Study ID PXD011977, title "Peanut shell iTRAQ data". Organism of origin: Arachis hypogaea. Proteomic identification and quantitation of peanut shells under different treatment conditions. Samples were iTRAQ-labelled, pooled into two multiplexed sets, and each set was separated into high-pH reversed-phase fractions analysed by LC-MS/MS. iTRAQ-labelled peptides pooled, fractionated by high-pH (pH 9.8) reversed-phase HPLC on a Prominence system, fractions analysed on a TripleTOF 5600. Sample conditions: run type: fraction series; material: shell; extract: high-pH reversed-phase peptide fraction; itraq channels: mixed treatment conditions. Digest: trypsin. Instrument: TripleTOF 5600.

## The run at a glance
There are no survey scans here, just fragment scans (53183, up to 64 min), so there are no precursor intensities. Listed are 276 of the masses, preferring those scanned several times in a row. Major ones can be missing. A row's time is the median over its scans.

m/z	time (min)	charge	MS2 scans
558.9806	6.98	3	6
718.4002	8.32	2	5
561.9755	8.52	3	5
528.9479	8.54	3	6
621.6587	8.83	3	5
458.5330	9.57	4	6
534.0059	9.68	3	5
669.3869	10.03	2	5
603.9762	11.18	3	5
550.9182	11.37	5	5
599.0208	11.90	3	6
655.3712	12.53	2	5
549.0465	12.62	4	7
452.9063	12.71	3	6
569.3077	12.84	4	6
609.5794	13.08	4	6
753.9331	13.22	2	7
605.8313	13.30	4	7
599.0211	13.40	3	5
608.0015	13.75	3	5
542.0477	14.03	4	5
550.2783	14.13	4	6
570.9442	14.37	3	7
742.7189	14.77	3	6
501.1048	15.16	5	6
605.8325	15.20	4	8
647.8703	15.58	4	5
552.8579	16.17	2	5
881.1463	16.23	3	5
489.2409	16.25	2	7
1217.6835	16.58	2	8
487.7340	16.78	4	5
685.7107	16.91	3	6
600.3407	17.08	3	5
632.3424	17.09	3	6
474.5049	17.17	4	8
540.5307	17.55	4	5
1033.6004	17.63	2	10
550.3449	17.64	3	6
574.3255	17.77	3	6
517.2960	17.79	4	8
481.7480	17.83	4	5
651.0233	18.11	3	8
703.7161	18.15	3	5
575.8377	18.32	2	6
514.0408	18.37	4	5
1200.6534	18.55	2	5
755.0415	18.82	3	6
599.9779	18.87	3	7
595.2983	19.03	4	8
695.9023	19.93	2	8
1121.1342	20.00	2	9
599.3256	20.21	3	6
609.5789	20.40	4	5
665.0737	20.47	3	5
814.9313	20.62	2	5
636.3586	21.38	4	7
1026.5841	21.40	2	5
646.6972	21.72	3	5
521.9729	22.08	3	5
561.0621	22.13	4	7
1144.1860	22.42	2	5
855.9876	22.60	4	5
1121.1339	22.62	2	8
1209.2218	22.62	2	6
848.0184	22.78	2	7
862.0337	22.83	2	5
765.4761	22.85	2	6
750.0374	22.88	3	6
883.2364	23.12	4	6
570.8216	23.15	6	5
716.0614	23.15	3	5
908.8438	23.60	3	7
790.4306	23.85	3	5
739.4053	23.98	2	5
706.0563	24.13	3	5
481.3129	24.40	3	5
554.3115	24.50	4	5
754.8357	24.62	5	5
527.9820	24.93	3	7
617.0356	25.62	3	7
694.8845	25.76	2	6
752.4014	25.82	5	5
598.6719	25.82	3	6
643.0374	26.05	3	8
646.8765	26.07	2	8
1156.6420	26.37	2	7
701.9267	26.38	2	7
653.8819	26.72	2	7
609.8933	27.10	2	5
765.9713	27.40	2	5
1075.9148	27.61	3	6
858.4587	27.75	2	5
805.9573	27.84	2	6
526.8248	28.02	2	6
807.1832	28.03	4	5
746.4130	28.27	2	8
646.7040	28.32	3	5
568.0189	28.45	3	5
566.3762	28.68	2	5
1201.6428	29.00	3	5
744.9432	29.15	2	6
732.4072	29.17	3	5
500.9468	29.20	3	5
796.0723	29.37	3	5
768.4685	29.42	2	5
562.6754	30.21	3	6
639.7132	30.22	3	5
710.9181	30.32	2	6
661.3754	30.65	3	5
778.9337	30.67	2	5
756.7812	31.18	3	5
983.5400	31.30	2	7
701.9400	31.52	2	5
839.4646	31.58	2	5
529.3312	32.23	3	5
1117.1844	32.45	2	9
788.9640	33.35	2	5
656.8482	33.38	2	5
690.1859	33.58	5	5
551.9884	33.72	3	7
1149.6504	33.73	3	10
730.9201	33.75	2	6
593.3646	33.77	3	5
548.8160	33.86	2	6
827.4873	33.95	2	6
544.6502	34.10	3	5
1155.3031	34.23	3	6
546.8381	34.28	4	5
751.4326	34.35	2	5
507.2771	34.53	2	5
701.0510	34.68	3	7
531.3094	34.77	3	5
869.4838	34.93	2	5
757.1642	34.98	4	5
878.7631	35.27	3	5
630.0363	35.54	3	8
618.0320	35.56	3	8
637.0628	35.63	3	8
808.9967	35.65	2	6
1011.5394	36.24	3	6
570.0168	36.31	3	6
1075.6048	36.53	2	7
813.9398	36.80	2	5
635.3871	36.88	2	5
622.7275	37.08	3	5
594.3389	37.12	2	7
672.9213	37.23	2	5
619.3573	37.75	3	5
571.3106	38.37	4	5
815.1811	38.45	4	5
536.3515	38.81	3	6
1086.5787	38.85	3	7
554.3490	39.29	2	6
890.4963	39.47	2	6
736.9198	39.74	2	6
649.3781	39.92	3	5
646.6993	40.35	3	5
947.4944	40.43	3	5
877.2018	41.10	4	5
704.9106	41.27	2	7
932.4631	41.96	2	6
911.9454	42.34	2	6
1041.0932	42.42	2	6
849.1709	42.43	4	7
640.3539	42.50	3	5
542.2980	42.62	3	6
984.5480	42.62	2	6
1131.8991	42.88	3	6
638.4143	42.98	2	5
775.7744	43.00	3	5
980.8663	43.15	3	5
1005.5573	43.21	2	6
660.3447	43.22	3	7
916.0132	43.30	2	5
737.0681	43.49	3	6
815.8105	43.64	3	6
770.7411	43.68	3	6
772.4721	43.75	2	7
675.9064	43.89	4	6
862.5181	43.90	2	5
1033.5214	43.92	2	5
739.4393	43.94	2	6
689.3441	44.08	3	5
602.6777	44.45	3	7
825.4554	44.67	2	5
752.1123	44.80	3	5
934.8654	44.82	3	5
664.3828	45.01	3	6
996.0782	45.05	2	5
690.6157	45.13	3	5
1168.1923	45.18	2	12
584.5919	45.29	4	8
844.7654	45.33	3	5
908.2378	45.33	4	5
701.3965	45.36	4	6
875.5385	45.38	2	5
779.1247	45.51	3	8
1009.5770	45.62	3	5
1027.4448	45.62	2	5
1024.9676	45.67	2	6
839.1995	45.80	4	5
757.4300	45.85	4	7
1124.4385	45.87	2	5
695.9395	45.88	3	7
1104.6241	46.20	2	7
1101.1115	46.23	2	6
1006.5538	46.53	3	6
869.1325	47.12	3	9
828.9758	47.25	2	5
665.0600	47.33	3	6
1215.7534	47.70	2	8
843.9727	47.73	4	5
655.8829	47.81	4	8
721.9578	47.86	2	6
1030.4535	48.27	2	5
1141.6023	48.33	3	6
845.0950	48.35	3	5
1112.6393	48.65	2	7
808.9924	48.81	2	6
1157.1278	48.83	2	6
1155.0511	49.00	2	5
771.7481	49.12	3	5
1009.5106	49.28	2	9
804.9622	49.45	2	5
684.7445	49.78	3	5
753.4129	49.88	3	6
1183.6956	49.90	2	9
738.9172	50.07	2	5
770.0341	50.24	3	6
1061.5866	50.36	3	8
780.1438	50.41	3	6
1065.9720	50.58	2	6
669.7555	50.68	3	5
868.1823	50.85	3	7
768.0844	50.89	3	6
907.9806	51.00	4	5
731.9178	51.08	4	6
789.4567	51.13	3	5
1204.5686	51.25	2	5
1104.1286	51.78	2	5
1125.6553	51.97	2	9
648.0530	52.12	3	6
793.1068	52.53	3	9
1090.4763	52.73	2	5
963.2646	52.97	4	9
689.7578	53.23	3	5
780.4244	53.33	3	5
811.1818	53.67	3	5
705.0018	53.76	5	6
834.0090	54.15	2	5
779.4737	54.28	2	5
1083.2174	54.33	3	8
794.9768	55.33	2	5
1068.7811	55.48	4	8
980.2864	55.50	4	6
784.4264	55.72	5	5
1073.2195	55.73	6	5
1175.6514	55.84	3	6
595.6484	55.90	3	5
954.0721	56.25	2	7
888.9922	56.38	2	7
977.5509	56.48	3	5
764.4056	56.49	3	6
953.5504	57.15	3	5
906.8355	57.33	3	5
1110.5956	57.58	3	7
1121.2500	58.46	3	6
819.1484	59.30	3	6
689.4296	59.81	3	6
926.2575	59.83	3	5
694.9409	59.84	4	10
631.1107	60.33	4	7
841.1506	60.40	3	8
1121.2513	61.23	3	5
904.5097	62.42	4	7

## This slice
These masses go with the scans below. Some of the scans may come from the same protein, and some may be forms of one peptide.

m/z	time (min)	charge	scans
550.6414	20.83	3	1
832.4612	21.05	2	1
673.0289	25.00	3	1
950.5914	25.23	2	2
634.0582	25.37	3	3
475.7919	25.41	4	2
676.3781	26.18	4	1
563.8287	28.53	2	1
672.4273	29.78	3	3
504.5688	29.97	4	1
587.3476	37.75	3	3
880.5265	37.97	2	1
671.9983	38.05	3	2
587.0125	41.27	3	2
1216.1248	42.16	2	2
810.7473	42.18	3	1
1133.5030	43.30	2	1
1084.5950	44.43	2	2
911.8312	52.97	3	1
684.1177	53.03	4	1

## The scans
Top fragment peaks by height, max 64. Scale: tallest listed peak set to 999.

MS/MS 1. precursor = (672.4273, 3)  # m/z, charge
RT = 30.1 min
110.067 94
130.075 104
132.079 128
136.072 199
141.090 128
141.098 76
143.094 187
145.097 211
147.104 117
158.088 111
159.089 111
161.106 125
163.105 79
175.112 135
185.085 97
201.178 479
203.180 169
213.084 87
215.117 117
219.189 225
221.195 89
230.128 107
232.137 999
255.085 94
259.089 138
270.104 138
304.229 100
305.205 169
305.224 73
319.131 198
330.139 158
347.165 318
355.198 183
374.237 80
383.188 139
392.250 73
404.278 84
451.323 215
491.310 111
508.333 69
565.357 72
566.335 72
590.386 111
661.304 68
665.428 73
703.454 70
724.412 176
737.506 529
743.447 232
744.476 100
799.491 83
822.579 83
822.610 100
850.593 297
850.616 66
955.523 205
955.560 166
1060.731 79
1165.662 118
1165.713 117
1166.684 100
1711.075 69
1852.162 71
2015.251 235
Likeliest peptide: (itraq8)-K(itraq8)LPLPDGILIN(deam)GR
Estimated probability: 0.99
Could also be: nothing close
Marked peaks:
232.137	y2
347.165	y3
743.447	y7
955.523	y9
1165.662	y11
737.506	b1
850.593	b2
1060.731	b4
665.428	b7²⁺
215.117	y2-NH3
330.139	y3-NH3
822.610	a2
2015.251	parent

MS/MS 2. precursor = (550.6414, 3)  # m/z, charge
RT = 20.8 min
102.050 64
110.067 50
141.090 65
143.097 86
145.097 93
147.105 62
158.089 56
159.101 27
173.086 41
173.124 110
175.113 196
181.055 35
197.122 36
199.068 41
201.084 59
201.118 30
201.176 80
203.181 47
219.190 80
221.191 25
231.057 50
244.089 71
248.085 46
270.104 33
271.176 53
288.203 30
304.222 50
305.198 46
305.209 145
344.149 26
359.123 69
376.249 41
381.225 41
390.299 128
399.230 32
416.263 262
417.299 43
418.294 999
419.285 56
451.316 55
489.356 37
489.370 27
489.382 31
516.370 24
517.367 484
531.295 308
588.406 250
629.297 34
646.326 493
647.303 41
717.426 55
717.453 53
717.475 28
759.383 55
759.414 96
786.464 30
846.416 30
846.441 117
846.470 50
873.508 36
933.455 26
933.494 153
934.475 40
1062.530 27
Likeliest peptide: (itraq8)-LVAESSIDDQIR
Estimated probability: 0.99
Could also be: nothing close
Marked peaks:
288.203	y2
416.263	y3
531.295	y4
646.326	y5
759.414	y6
846.441	y7
933.455	y8
1062.530	y9
418.294	b1
517.367	b2
588.406	b3
717.453	b4
271.176	y2-NH3
399.230	y3-NH3
629.297	y5-NH3
786.464	b5-H2O
873.508	b6-H2O
390.299	a1
489.370	a2
344.149	int. IDD
359.123	int. DDQ

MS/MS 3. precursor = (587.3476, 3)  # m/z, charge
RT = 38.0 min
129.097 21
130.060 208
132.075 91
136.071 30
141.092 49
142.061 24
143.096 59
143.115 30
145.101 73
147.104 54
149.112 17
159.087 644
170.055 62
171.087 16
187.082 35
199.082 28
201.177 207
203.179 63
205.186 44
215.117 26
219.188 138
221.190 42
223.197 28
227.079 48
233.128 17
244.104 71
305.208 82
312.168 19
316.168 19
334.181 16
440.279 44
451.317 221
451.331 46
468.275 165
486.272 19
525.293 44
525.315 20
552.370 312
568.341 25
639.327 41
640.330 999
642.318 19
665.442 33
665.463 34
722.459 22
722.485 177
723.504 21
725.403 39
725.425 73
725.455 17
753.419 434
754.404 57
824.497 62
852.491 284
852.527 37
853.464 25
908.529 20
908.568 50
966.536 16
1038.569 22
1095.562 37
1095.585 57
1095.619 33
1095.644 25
Likeliest peptide: (itraq8)-YGDLVWGLTK(itraq8)
Estimated probability: 0.99
Could also be: nothing close
Marked peaks:
451.317	y1
552.370	y2
665.442	y3
722.459	y4
908.568	y5
468.275	b1
525.293	b2
640.330	b3
753.419	b4
852.491	b5
1038.569	b6
1095.585	b7
440.279	a1

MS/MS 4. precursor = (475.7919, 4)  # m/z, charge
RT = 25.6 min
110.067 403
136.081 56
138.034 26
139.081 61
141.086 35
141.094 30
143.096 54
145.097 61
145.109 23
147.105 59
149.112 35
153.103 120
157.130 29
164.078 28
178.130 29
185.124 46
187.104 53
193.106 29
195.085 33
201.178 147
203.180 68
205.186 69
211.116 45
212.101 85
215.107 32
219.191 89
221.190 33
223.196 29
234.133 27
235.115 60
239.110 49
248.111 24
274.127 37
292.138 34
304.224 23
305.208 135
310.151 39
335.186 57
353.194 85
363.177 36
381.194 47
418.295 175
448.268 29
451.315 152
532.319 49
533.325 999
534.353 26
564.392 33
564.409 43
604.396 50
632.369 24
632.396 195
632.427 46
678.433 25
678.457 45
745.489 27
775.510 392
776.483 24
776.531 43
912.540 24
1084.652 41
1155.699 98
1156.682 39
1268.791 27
Likeliest peptide: (itraq8)-LDVLAATHPNLK(itraq8)
Estimated probability: 0.99
Could also be: nothing close
Marked peaks:
451.315	y1
564.409	y2
678.457	y3
775.510	y4
912.540	y5
1084.652	y7
1155.699	y8
1268.791	y9
418.295	b1
533.325	b2
632.396	b3
745.489	b4
448.268	y5-NH3²⁺
604.396	a3
215.107	int. DV
381.194	int. AATH

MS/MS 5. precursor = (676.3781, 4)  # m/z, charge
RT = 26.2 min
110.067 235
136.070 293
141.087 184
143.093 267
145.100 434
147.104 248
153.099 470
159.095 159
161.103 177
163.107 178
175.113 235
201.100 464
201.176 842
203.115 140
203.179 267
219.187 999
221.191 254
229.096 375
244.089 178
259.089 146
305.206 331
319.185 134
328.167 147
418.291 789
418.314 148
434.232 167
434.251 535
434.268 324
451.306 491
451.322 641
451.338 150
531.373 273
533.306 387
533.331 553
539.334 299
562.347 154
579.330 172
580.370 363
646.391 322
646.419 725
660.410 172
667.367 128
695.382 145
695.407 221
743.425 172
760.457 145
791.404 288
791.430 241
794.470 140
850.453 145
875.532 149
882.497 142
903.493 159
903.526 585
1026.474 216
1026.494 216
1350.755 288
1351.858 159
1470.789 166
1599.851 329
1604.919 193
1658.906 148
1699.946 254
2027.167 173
Likeliest peptide: (itraq8)-EVILGTENGQLHELAVDEK(itraq8)
Estimated probability: 0.90
Could also be: nothing close
Marked peaks:
451.322	y1
580.370	y2
695.407	y3
794.470	y4
743.425	y10²⁺
434.268	b1
533.331	b2
646.419	b3
562.347	y2-H2O

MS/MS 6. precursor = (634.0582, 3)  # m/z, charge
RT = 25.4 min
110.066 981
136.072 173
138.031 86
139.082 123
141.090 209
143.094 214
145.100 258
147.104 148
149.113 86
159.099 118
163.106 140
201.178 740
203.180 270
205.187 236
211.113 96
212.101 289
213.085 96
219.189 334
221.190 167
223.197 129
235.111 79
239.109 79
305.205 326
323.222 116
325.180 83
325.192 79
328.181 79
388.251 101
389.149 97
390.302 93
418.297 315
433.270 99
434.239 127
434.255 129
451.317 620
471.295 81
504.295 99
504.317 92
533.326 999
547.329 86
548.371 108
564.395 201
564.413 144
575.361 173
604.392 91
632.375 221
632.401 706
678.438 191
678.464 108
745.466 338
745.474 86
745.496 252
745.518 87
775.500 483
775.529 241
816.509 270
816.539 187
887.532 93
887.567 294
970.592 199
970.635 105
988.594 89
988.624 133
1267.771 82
The same neutral mass as scan 4, in a different charge state and at about the same time. Recurring here: that scan's b1, b2, b3, b4, y1, y2 and y4.
Likeliest peptide: (itraq8)-LDVLAATHPNLK(itraq8)
Estimated probability: 0.99
Could also be: nothing close
Marked peaks:
451.317	y1
564.395	y2
678.438	y3
775.500	y4
388.251	y4²⁺
418.297	b1
533.326	b2
632.401	b3
745.474	b4
816.509	b5
887.567	b6
988.594	b7
970.592	b7-H2O
390.302	a1
604.392	a3

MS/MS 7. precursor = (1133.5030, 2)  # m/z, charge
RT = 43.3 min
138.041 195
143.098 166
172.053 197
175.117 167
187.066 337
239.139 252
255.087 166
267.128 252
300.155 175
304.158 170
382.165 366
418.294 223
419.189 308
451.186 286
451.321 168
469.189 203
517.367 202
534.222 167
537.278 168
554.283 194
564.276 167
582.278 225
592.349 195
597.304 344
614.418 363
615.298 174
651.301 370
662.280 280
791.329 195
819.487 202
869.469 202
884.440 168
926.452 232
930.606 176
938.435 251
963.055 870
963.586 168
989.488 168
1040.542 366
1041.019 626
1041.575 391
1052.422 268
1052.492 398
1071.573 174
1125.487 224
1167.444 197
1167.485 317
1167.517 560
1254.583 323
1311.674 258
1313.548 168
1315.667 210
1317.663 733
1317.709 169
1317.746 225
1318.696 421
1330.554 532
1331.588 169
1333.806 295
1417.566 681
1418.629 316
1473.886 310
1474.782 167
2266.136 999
Likeliest peptide: no confident match

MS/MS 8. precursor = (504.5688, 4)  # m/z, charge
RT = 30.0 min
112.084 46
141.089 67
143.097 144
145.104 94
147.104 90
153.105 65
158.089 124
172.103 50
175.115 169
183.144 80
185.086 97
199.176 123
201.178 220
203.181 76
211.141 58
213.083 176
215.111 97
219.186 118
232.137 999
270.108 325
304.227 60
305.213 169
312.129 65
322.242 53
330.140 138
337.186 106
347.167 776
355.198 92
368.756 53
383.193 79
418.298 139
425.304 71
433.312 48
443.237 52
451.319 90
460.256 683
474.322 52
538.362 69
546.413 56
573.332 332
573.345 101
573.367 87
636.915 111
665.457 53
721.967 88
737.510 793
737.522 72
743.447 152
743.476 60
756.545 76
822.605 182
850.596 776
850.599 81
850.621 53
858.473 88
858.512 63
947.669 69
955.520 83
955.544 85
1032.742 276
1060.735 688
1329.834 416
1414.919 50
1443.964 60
Same neutral mass as scan 1, in a different charge state and at about the same time. Shared peaks include scan 1's b1, b2, b4, y2, y3, y7 and y9.
Likeliest peptide: (itraq8)-K(itraq8)LPLPDGILIN(deam)GR
Estimated probability: 0.99
Could also be: nothing close
Marked peaks:
232.137	y2
347.167	y3
460.256	y4
573.332	y5
743.447	y7
858.473	y8
955.520	y9
737.510	b1
850.596	b2
474.322	b3²⁺
1060.735	b4
636.915	b6²⁺
1329.834	b7
721.967	b8²⁺
215.111	y2-NH3
330.140	y3-NH3
822.605	a2
1032.742	a4
270.108	int. PDG
383.193	int. LPDG
305.213	cleaved tag

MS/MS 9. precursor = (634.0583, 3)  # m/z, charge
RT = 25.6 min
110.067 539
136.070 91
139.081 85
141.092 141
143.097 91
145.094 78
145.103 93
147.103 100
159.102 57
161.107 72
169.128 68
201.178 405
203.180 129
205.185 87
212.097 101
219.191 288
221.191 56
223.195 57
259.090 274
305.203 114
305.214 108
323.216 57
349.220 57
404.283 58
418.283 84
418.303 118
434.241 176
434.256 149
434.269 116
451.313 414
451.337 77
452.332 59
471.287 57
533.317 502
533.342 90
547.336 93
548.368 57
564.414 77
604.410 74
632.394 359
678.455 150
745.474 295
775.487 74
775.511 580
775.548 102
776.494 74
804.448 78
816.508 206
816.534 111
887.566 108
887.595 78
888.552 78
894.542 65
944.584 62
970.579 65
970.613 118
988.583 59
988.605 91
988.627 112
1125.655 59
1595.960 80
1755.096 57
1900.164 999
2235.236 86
Same precursor as scan 6 and at about the same time. Shared peaks include scan 6's b2, b3, b4, b5, b6, b7, y1 and y4.
Likeliest peptide: (itraq8)-LDVLAATHPNLK(itraq8)
Estimated probability: 0.99
Could also be: nothing close
Marked peaks:
451.313	y1
678.455	y3
775.487	y4
418.303	b1
533.317	b2
632.394	b3
745.474	b4
816.508	b5
887.566	b6
988.605	b7
1125.655	b8
970.579	b7-H2O
305.214	cleaved tag
776.494	y4+i

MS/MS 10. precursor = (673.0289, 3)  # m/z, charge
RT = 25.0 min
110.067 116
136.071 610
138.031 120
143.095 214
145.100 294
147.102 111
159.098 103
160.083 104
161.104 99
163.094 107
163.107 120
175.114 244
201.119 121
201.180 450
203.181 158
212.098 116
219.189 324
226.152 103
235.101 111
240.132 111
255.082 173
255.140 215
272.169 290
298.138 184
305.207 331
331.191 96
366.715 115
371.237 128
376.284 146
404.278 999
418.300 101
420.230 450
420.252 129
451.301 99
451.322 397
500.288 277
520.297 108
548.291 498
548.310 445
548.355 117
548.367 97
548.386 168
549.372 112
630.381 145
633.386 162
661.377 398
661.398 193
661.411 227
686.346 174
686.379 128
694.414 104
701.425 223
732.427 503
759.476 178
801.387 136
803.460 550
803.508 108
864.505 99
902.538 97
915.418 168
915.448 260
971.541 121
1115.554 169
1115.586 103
Likeliest peptide: (itraq8)-DQLAAVSLNDADEVPR
Estimated probability: 0.99
Could also be: nothing close
Marked peaks:
272.169	y2
371.237	y3
500.288	y4
686.346	y6
801.387	y7
915.418	y8
1115.554	y10
548.291	b2
661.377	b3
732.427	b4
803.460	b5
902.538	b6
255.140	y2-NH3
971.541	b7-H2O
520.297	a2
633.386	a3

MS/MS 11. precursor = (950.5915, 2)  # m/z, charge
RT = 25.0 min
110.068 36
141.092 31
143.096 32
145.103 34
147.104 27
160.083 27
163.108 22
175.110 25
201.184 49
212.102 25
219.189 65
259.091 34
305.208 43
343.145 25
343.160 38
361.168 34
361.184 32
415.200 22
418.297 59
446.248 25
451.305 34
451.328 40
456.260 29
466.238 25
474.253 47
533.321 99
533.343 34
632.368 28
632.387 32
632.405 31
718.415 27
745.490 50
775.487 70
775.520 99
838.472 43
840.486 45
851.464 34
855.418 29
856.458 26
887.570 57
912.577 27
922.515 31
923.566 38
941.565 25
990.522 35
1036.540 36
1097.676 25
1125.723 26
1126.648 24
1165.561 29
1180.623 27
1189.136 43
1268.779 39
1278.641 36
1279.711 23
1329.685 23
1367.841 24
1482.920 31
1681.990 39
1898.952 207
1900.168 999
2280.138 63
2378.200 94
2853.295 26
Same neutral mass as scan 9, at another charge. Recurring here: scan 9's b1, b2, b3, b4 and y4.
Likeliest peptide: (itraq8)-LDVLAATHPNLK(itraq8)
Estimated probability: 0.90
Could also be: nothing close
Marked peaks:
775.487	y4
1268.779	y9
1367.841	y10
418.297	b1
533.321	b2
632.387	b3
745.490	b4
941.565	parent-H2O²⁺

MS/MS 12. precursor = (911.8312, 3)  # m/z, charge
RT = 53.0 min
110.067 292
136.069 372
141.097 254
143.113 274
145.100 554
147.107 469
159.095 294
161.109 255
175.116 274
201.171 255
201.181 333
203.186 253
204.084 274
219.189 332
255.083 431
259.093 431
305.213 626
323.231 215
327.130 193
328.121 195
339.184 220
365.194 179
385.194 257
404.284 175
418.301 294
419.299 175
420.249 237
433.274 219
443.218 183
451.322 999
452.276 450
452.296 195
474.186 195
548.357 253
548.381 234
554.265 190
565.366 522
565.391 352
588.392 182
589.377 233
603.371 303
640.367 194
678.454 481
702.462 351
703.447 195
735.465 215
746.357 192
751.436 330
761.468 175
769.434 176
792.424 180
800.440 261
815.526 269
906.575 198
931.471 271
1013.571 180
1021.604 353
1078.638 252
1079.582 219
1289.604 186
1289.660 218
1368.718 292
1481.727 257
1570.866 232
Likeliest peptide: (itraq8)-FLIIDDGWQDTFNEFHK(itraq8)
Estimated probability: 0.90
Could also be: nothing close
Marked peaks:
451.322	y1
588.392	y2
735.465	y3
452.276	b1
565.366	b2
678.454	b3
906.575	b5
1021.604	b6
1078.638	b7
159.095	immonium W
305.213	cleaved tag

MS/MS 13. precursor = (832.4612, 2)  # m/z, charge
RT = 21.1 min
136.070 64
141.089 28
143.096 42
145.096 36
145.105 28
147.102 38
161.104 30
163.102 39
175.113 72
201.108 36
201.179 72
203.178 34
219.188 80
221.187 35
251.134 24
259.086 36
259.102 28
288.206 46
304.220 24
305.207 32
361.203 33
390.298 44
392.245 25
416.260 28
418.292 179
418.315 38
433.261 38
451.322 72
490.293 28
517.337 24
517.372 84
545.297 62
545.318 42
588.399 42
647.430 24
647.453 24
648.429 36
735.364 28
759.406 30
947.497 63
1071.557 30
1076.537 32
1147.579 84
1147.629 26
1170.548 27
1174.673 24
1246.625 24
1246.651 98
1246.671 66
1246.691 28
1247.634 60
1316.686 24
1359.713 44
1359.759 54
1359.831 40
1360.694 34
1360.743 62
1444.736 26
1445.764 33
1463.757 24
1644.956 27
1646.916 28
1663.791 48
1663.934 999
Likeliest peptide: (itraq8)-LVAESSIDEQIR
Estimated probability: 0.99
Could also be: nothing close
Marked peaks:
288.206	y2
416.260	y3
545.297	y4
947.497	y8
1076.537	y9
1147.579	y10
1246.625	y11
418.292	b1
517.372	b2
588.399	b3
1359.713	b10-NH3
390.298	a1
1663.934	parent

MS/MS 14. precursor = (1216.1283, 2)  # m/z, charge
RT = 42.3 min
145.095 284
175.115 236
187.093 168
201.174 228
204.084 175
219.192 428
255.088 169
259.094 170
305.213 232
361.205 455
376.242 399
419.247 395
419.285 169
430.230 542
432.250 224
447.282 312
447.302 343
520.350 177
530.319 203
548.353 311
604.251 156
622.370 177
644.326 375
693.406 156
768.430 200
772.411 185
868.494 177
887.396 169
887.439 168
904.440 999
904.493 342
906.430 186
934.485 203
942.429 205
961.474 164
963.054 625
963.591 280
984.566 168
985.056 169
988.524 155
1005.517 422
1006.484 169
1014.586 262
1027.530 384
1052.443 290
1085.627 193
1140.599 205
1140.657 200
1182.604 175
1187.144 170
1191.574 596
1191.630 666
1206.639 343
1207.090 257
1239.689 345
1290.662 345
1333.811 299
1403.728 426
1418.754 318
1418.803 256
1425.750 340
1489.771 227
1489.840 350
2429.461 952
Likeliest peptide: (itraq8)-AATYGGSDIVWTPYGPEWR with an M+1 precursor
Estimated probability: 0.99
Could also be: nothing close
Marked peaks:
361.205	y2
644.326	y5
904.440	y7
1191.574	y9
1403.728	y11
768.430	b5
1140.599	b9
1425.750	b11
520.350	a3

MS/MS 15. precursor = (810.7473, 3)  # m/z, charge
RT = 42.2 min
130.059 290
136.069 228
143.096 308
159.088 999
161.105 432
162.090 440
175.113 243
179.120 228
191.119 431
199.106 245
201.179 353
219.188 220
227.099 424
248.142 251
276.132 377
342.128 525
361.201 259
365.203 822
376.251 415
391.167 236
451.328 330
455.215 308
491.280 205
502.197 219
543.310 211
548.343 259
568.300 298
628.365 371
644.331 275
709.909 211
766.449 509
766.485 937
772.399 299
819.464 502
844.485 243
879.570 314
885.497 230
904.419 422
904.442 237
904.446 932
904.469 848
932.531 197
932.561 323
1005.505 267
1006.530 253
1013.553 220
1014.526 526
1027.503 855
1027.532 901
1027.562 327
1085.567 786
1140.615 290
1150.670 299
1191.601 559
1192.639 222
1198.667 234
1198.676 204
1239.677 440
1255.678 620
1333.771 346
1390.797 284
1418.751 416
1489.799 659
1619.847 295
Likeliest peptide: (itraq8)-AATYGGSDIVWTPYGPEWR
Estimated probability: 0.90
Could also be: nothing close
Marked peaks:
361.201	y2
644.331	y5
904.442	y7
1005.505	y8
376.251	b1
548.343	b3
1027.503	b8
1140.615	b9
1239.677	b10
Likely also present: (itraq8)-AMAGHLEALGYAPEM(ox)QFQF [z=3] - b6 885.497, b9 1198.667, b11 1418.751, b12 1489.799

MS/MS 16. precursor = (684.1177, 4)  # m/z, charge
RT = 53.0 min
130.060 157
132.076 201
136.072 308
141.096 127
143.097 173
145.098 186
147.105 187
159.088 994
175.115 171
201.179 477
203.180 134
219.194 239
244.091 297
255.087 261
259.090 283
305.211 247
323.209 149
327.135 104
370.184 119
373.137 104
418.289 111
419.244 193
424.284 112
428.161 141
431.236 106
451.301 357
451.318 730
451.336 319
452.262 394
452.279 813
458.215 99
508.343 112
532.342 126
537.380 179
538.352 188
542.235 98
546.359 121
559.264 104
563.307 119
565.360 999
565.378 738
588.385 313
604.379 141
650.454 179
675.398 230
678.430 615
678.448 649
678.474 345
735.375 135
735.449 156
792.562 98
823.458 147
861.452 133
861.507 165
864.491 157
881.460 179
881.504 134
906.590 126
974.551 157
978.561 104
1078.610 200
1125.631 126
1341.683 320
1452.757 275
The same neutral mass as scan 12, in a different charge state and at about the same time. The peaks in common include scan 12's b1, b2, b3, y1, y2 and y3.
Likeliest peptide: (itraq8)-FLIIDDGWQDTFNEFHK(itraq8)
Estimated probability: 0.99
Could also be: nothing close
Marked peaks:
451.318	y1
588.385	y2
735.449	y3
864.491	y4
563.307	y6²⁺
1341.683	y8
735.375	y9²⁺
452.279	b1
565.360	b2
678.448	b3
1078.610	b7
424.284	a1
537.380	a2
650.454	a3

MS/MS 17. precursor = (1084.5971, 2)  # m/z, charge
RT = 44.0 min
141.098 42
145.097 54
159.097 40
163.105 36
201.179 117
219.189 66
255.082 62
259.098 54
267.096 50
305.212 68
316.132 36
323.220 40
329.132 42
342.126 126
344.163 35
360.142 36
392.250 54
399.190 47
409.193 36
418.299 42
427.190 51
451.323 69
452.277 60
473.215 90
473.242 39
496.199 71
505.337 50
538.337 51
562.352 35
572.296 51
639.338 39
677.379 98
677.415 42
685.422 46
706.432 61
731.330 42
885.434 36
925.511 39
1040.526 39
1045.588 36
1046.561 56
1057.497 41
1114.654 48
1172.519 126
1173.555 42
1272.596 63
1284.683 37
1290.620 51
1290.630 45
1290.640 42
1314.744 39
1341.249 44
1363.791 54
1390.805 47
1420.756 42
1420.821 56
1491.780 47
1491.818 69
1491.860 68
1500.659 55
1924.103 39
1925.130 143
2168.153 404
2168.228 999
Likeliest peptide: (itraq8)-SIGDAGPVIEAGGIFAYAR
Estimated probability: 0.90
Could also be: nothing close
Marked peaks:
925.511	y9
1420.756	y14
1491.780	y15
392.250	b1
505.337	b2
562.352	b3
677.379	b4
1114.654	b9
1314.744	b11

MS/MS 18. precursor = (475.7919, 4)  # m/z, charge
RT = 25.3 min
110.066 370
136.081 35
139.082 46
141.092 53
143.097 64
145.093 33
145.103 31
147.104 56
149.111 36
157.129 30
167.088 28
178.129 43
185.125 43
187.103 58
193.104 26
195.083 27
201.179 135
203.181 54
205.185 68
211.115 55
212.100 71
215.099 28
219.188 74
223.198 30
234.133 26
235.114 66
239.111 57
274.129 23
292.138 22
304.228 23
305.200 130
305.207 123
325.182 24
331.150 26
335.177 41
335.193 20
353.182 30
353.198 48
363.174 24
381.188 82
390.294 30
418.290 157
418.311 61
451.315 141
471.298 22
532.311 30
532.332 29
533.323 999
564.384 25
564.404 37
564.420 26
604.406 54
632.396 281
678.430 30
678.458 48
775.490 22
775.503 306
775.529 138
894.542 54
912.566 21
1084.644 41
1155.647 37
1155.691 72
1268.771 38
The same precursor as scan 4 and at about the same time. The peaks in common include scan 4's b3, y1, y2, y3, y4, y7, y8 and y9.
Likeliest peptide: (itraq8)-LDVLAATHPNLK(itraq8)
Estimated probability: 0.99
Could also be: nothing close
Marked peaks:
451.315	y1
564.404	y2
678.458	y3
775.503	y4
912.566	y5
1084.644	y7
1155.691	y8
1268.771	y9
418.290	b1
533.323	b2
632.396	b3
390.294	a1
604.406	a3
471.298	parent-H2O⁴⁺
381.188	int. AATH

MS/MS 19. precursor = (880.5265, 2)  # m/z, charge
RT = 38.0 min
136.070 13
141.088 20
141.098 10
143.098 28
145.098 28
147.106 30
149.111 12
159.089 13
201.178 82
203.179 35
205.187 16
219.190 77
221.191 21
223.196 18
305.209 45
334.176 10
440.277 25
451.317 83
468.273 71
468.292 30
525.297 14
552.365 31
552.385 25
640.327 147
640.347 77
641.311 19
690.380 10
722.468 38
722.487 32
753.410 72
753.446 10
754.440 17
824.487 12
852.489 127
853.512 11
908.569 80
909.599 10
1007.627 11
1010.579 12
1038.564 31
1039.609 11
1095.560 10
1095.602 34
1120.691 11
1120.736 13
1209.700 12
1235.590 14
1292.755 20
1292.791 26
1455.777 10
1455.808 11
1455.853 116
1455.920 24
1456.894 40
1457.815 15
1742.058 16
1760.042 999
The same neutral mass as scan 3, in a different charge state and at about the same time. Recurring here: scan 3's b4, b5, b6, b7, y1, y2, y4 and y5.
Likeliest peptide: (itraq8)-YGDLVWGLTK(itraq8)
Estimated probability: 0.99
Could also be: nothing close
Marked peaks:
451.317	y1
552.365	y2
722.468	y4
908.569	y5
1007.627	y6
1120.691	y7
1292.755	y9
468.273	b1
525.297	b2
640.327	b3
753.410	b4
852.489	b5
1038.564	b6
1095.560	b7
440.277	a1
824.487	a5
159.089	immonium W

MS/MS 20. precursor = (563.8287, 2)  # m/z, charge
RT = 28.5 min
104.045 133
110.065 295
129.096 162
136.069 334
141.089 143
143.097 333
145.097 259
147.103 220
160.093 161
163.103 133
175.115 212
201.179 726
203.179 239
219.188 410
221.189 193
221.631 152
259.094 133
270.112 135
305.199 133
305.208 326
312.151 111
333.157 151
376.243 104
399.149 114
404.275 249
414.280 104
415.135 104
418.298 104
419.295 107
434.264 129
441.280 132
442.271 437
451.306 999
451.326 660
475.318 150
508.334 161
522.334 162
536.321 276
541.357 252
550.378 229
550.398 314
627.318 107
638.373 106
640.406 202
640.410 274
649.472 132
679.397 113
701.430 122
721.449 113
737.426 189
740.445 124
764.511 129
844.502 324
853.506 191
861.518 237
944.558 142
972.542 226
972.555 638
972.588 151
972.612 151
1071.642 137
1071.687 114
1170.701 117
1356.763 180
Likeliest peptide: no confident match

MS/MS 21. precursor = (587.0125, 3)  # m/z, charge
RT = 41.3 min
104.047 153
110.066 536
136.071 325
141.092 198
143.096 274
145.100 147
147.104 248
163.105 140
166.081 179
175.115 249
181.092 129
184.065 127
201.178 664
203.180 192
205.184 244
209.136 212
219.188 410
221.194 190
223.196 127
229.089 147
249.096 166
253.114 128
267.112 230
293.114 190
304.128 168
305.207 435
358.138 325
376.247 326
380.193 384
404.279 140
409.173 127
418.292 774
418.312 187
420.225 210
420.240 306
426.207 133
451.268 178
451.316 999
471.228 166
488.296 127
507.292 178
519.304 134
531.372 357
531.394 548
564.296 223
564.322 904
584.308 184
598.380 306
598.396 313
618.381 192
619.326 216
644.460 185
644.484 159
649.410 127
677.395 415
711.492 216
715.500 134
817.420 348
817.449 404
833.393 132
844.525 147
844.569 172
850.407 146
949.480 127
Likeliest peptide: (ac)-SNNIIEHVVLFK(itraq8)
Estimated probability: 0.90
Could also be: nothing close
Marked peaks:
451.316	y1
598.380	y2
358.138	b3
471.228	b4
584.308	b5
850.407	b7
949.480	b8
833.393	b7-NH3

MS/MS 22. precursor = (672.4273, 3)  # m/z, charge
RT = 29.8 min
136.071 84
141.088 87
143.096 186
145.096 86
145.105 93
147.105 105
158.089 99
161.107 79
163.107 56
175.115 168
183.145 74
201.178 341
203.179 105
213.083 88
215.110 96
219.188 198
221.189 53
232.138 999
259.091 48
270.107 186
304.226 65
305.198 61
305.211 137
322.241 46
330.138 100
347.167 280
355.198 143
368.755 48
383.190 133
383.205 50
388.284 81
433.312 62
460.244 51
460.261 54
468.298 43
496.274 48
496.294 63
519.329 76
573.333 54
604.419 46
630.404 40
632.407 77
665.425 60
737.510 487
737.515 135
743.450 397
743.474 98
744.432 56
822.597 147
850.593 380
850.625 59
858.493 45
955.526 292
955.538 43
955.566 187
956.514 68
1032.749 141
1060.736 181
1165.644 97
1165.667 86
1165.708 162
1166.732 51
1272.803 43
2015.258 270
The same precursor as scan 1 and at about the same time. Shared peaks include scan 1's b2, b4, b7²⁺, y2, y3, y7, y9 and y11.
Likeliest peptide: (itraq8)-K(itraq8)LPLPDGILIN(deam)GR
Estimated probability: 0.99
Could also be: nothing close
Marked peaks:
232.138	y2
347.167	y3
460.244	y4
573.333	y5
743.450	y7
955.526	y9
1165.667	y11
737.515	b1
850.593	b2
1060.736	b4
1272.803	b6
665.425	b7²⁺
215.110	y2-NH3
330.138	y3-NH3
822.597	a2
2015.258	parent
270.107	int. PDG
383.190	int. LPDG
496.274	int. PDGIL
305.211	cleaved tag

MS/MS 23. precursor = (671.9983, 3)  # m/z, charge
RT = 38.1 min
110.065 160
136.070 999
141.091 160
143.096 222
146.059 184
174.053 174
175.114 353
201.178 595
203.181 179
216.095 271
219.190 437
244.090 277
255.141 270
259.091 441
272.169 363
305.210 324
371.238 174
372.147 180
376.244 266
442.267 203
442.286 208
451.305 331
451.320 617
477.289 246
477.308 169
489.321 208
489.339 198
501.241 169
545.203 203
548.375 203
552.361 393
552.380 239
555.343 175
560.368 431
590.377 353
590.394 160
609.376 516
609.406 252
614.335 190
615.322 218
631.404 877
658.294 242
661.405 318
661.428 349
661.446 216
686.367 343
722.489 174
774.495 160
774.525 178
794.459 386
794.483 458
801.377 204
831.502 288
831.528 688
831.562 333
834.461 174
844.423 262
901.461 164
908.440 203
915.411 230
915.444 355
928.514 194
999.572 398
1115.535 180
Compared with scan 10, this peptide measures about 3.09 Da lighter. Shared peaks include that scan's y2, y3, y7, y8 and y10. Shifted by that mass: scan 10's b2 to 545.203 (b4 here), b3 to 658.294 (b5 here).
Likeliest peptide: (ac)-MQDQLAAVSLNDADEVPR
Estimated probability: 0.90
Could also be: nothing close
Marked peaks:
272.169	y2
371.238	y3
801.377	y7
915.411	y8
1115.535	y10
545.203	b4
658.294	b5
255.141	y2-NH3

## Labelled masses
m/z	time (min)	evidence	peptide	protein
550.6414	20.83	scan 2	(itraq8)-LVAESSIDDQIR	Importin N-terminal domain-containing protein (A0A445CPG8)
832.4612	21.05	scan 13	(itraq8)-LVAESSIDEQIR	a variant or close relative of Importin N-terminal domain-containing protein (A0A445CPG8)
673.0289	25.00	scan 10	(itraq8)-DQLAAVSLNDADEVPR	asparagine--tRNA ligase (A0A445A062)
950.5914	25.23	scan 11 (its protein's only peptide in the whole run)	(itraq8)-LDVLAATHPNLK(itraq8)	NADH-cytochrome b5 reductase (A0A444WXE2) (rests on one peptide)
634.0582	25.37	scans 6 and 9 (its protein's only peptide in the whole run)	(itraq8)-LDVLAATHPNLK(itraq8)	NADH-cytochrome b5 reductase (A0A444WXE2) (rests on one peptide)
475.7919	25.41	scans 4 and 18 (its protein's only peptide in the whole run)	(itraq8)-LDVLAATHPNLK(itraq8)	NADH-cytochrome b5 reductase (A0A444WXE2) (rests on one peptide)
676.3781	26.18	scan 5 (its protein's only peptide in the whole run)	(itraq8)-EVILGTENGQLHELAVDEK(itraq8)	Uncharacterized protein (A0A444Y6F5) (rests on one peptide)
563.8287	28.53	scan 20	unlabelled	-
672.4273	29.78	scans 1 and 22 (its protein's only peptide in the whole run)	(itraq8)-K(itraq8)LPLPDGILIN(deam)GR	L-ascorbate oxidase (A0A445BRK8) (rests on one peptide)
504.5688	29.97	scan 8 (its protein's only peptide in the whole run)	(itraq8)-K(itraq8)LPLPDGILIN(deam)GR	L-ascorbate oxidase (A0A445BRK8) (rests on one peptide)
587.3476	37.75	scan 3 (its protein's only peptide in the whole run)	(itraq8)-YGDLVWGLTK(itraq8)	2-alkenal reductase (NADP(+)-dependent) (A0A444XES3) (rests on one peptide)
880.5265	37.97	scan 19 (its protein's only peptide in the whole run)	(itraq8)-YGDLVWGLTK(itraq8)	2-alkenal reductase (NADP(+)-dependent) (A0A444XES3) (rests on one peptide)
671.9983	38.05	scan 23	(ac)-MQDQLAAVSLNDADEVPR	asparagine--tRNA ligase (A0A445A062)
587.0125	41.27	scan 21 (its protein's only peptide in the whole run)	(ac)-SNNIIEHVVLFK(itraq8)	Stress-response A/B barrel domain-containing protein (A0A445EPD0) (rests on one peptide)
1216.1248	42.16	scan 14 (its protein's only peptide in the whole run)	(itraq8)-AATYGGSDIVWTPYGPEWR with an M+1 precursor	Flavonoid 3'-monooxygenase (A0A445ERE2) (rests on one peptide)
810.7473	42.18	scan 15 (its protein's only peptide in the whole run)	(itraq8)-AATYGGSDIVWTPYGPEWR	Flavonoid 3'-monooxygenase (A0A445ERE2) (rests on one peptide)
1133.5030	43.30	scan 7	unlabelled	-
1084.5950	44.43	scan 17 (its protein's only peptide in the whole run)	(itraq8)-SIGDAGPVIEAGGIFAYAR	3-isopropylmalate dehydratase (A0A6B9V4X4) (rests on one peptide)
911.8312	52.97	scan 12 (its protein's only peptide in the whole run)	(itraq8)-FLIIDDGWQDTFNEFHK(itraq8)	galactinol--sucrose galactosyltransferase (A0A445AAQ5) (rests on one peptide)
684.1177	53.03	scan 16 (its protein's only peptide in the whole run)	(itraq8)-FLIIDDGWQDTFNEFHK(itraq8)	galactinol--sucrose galactosyltransferase (A0A445AAQ5) (rests on one peptide)

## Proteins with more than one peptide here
- Scans 2 and 13: 2 peptides of Importin N-terminal domain-containing protein (Ahy_A06g027687, A0A445CPG8) or of its close relatives.
- Scans 10 and 23: 2 peptides of asparagine--tRNA ligase (Ahy_B03g064722, A0A445A062). These scans cover residues 1-18 of its 602 residues.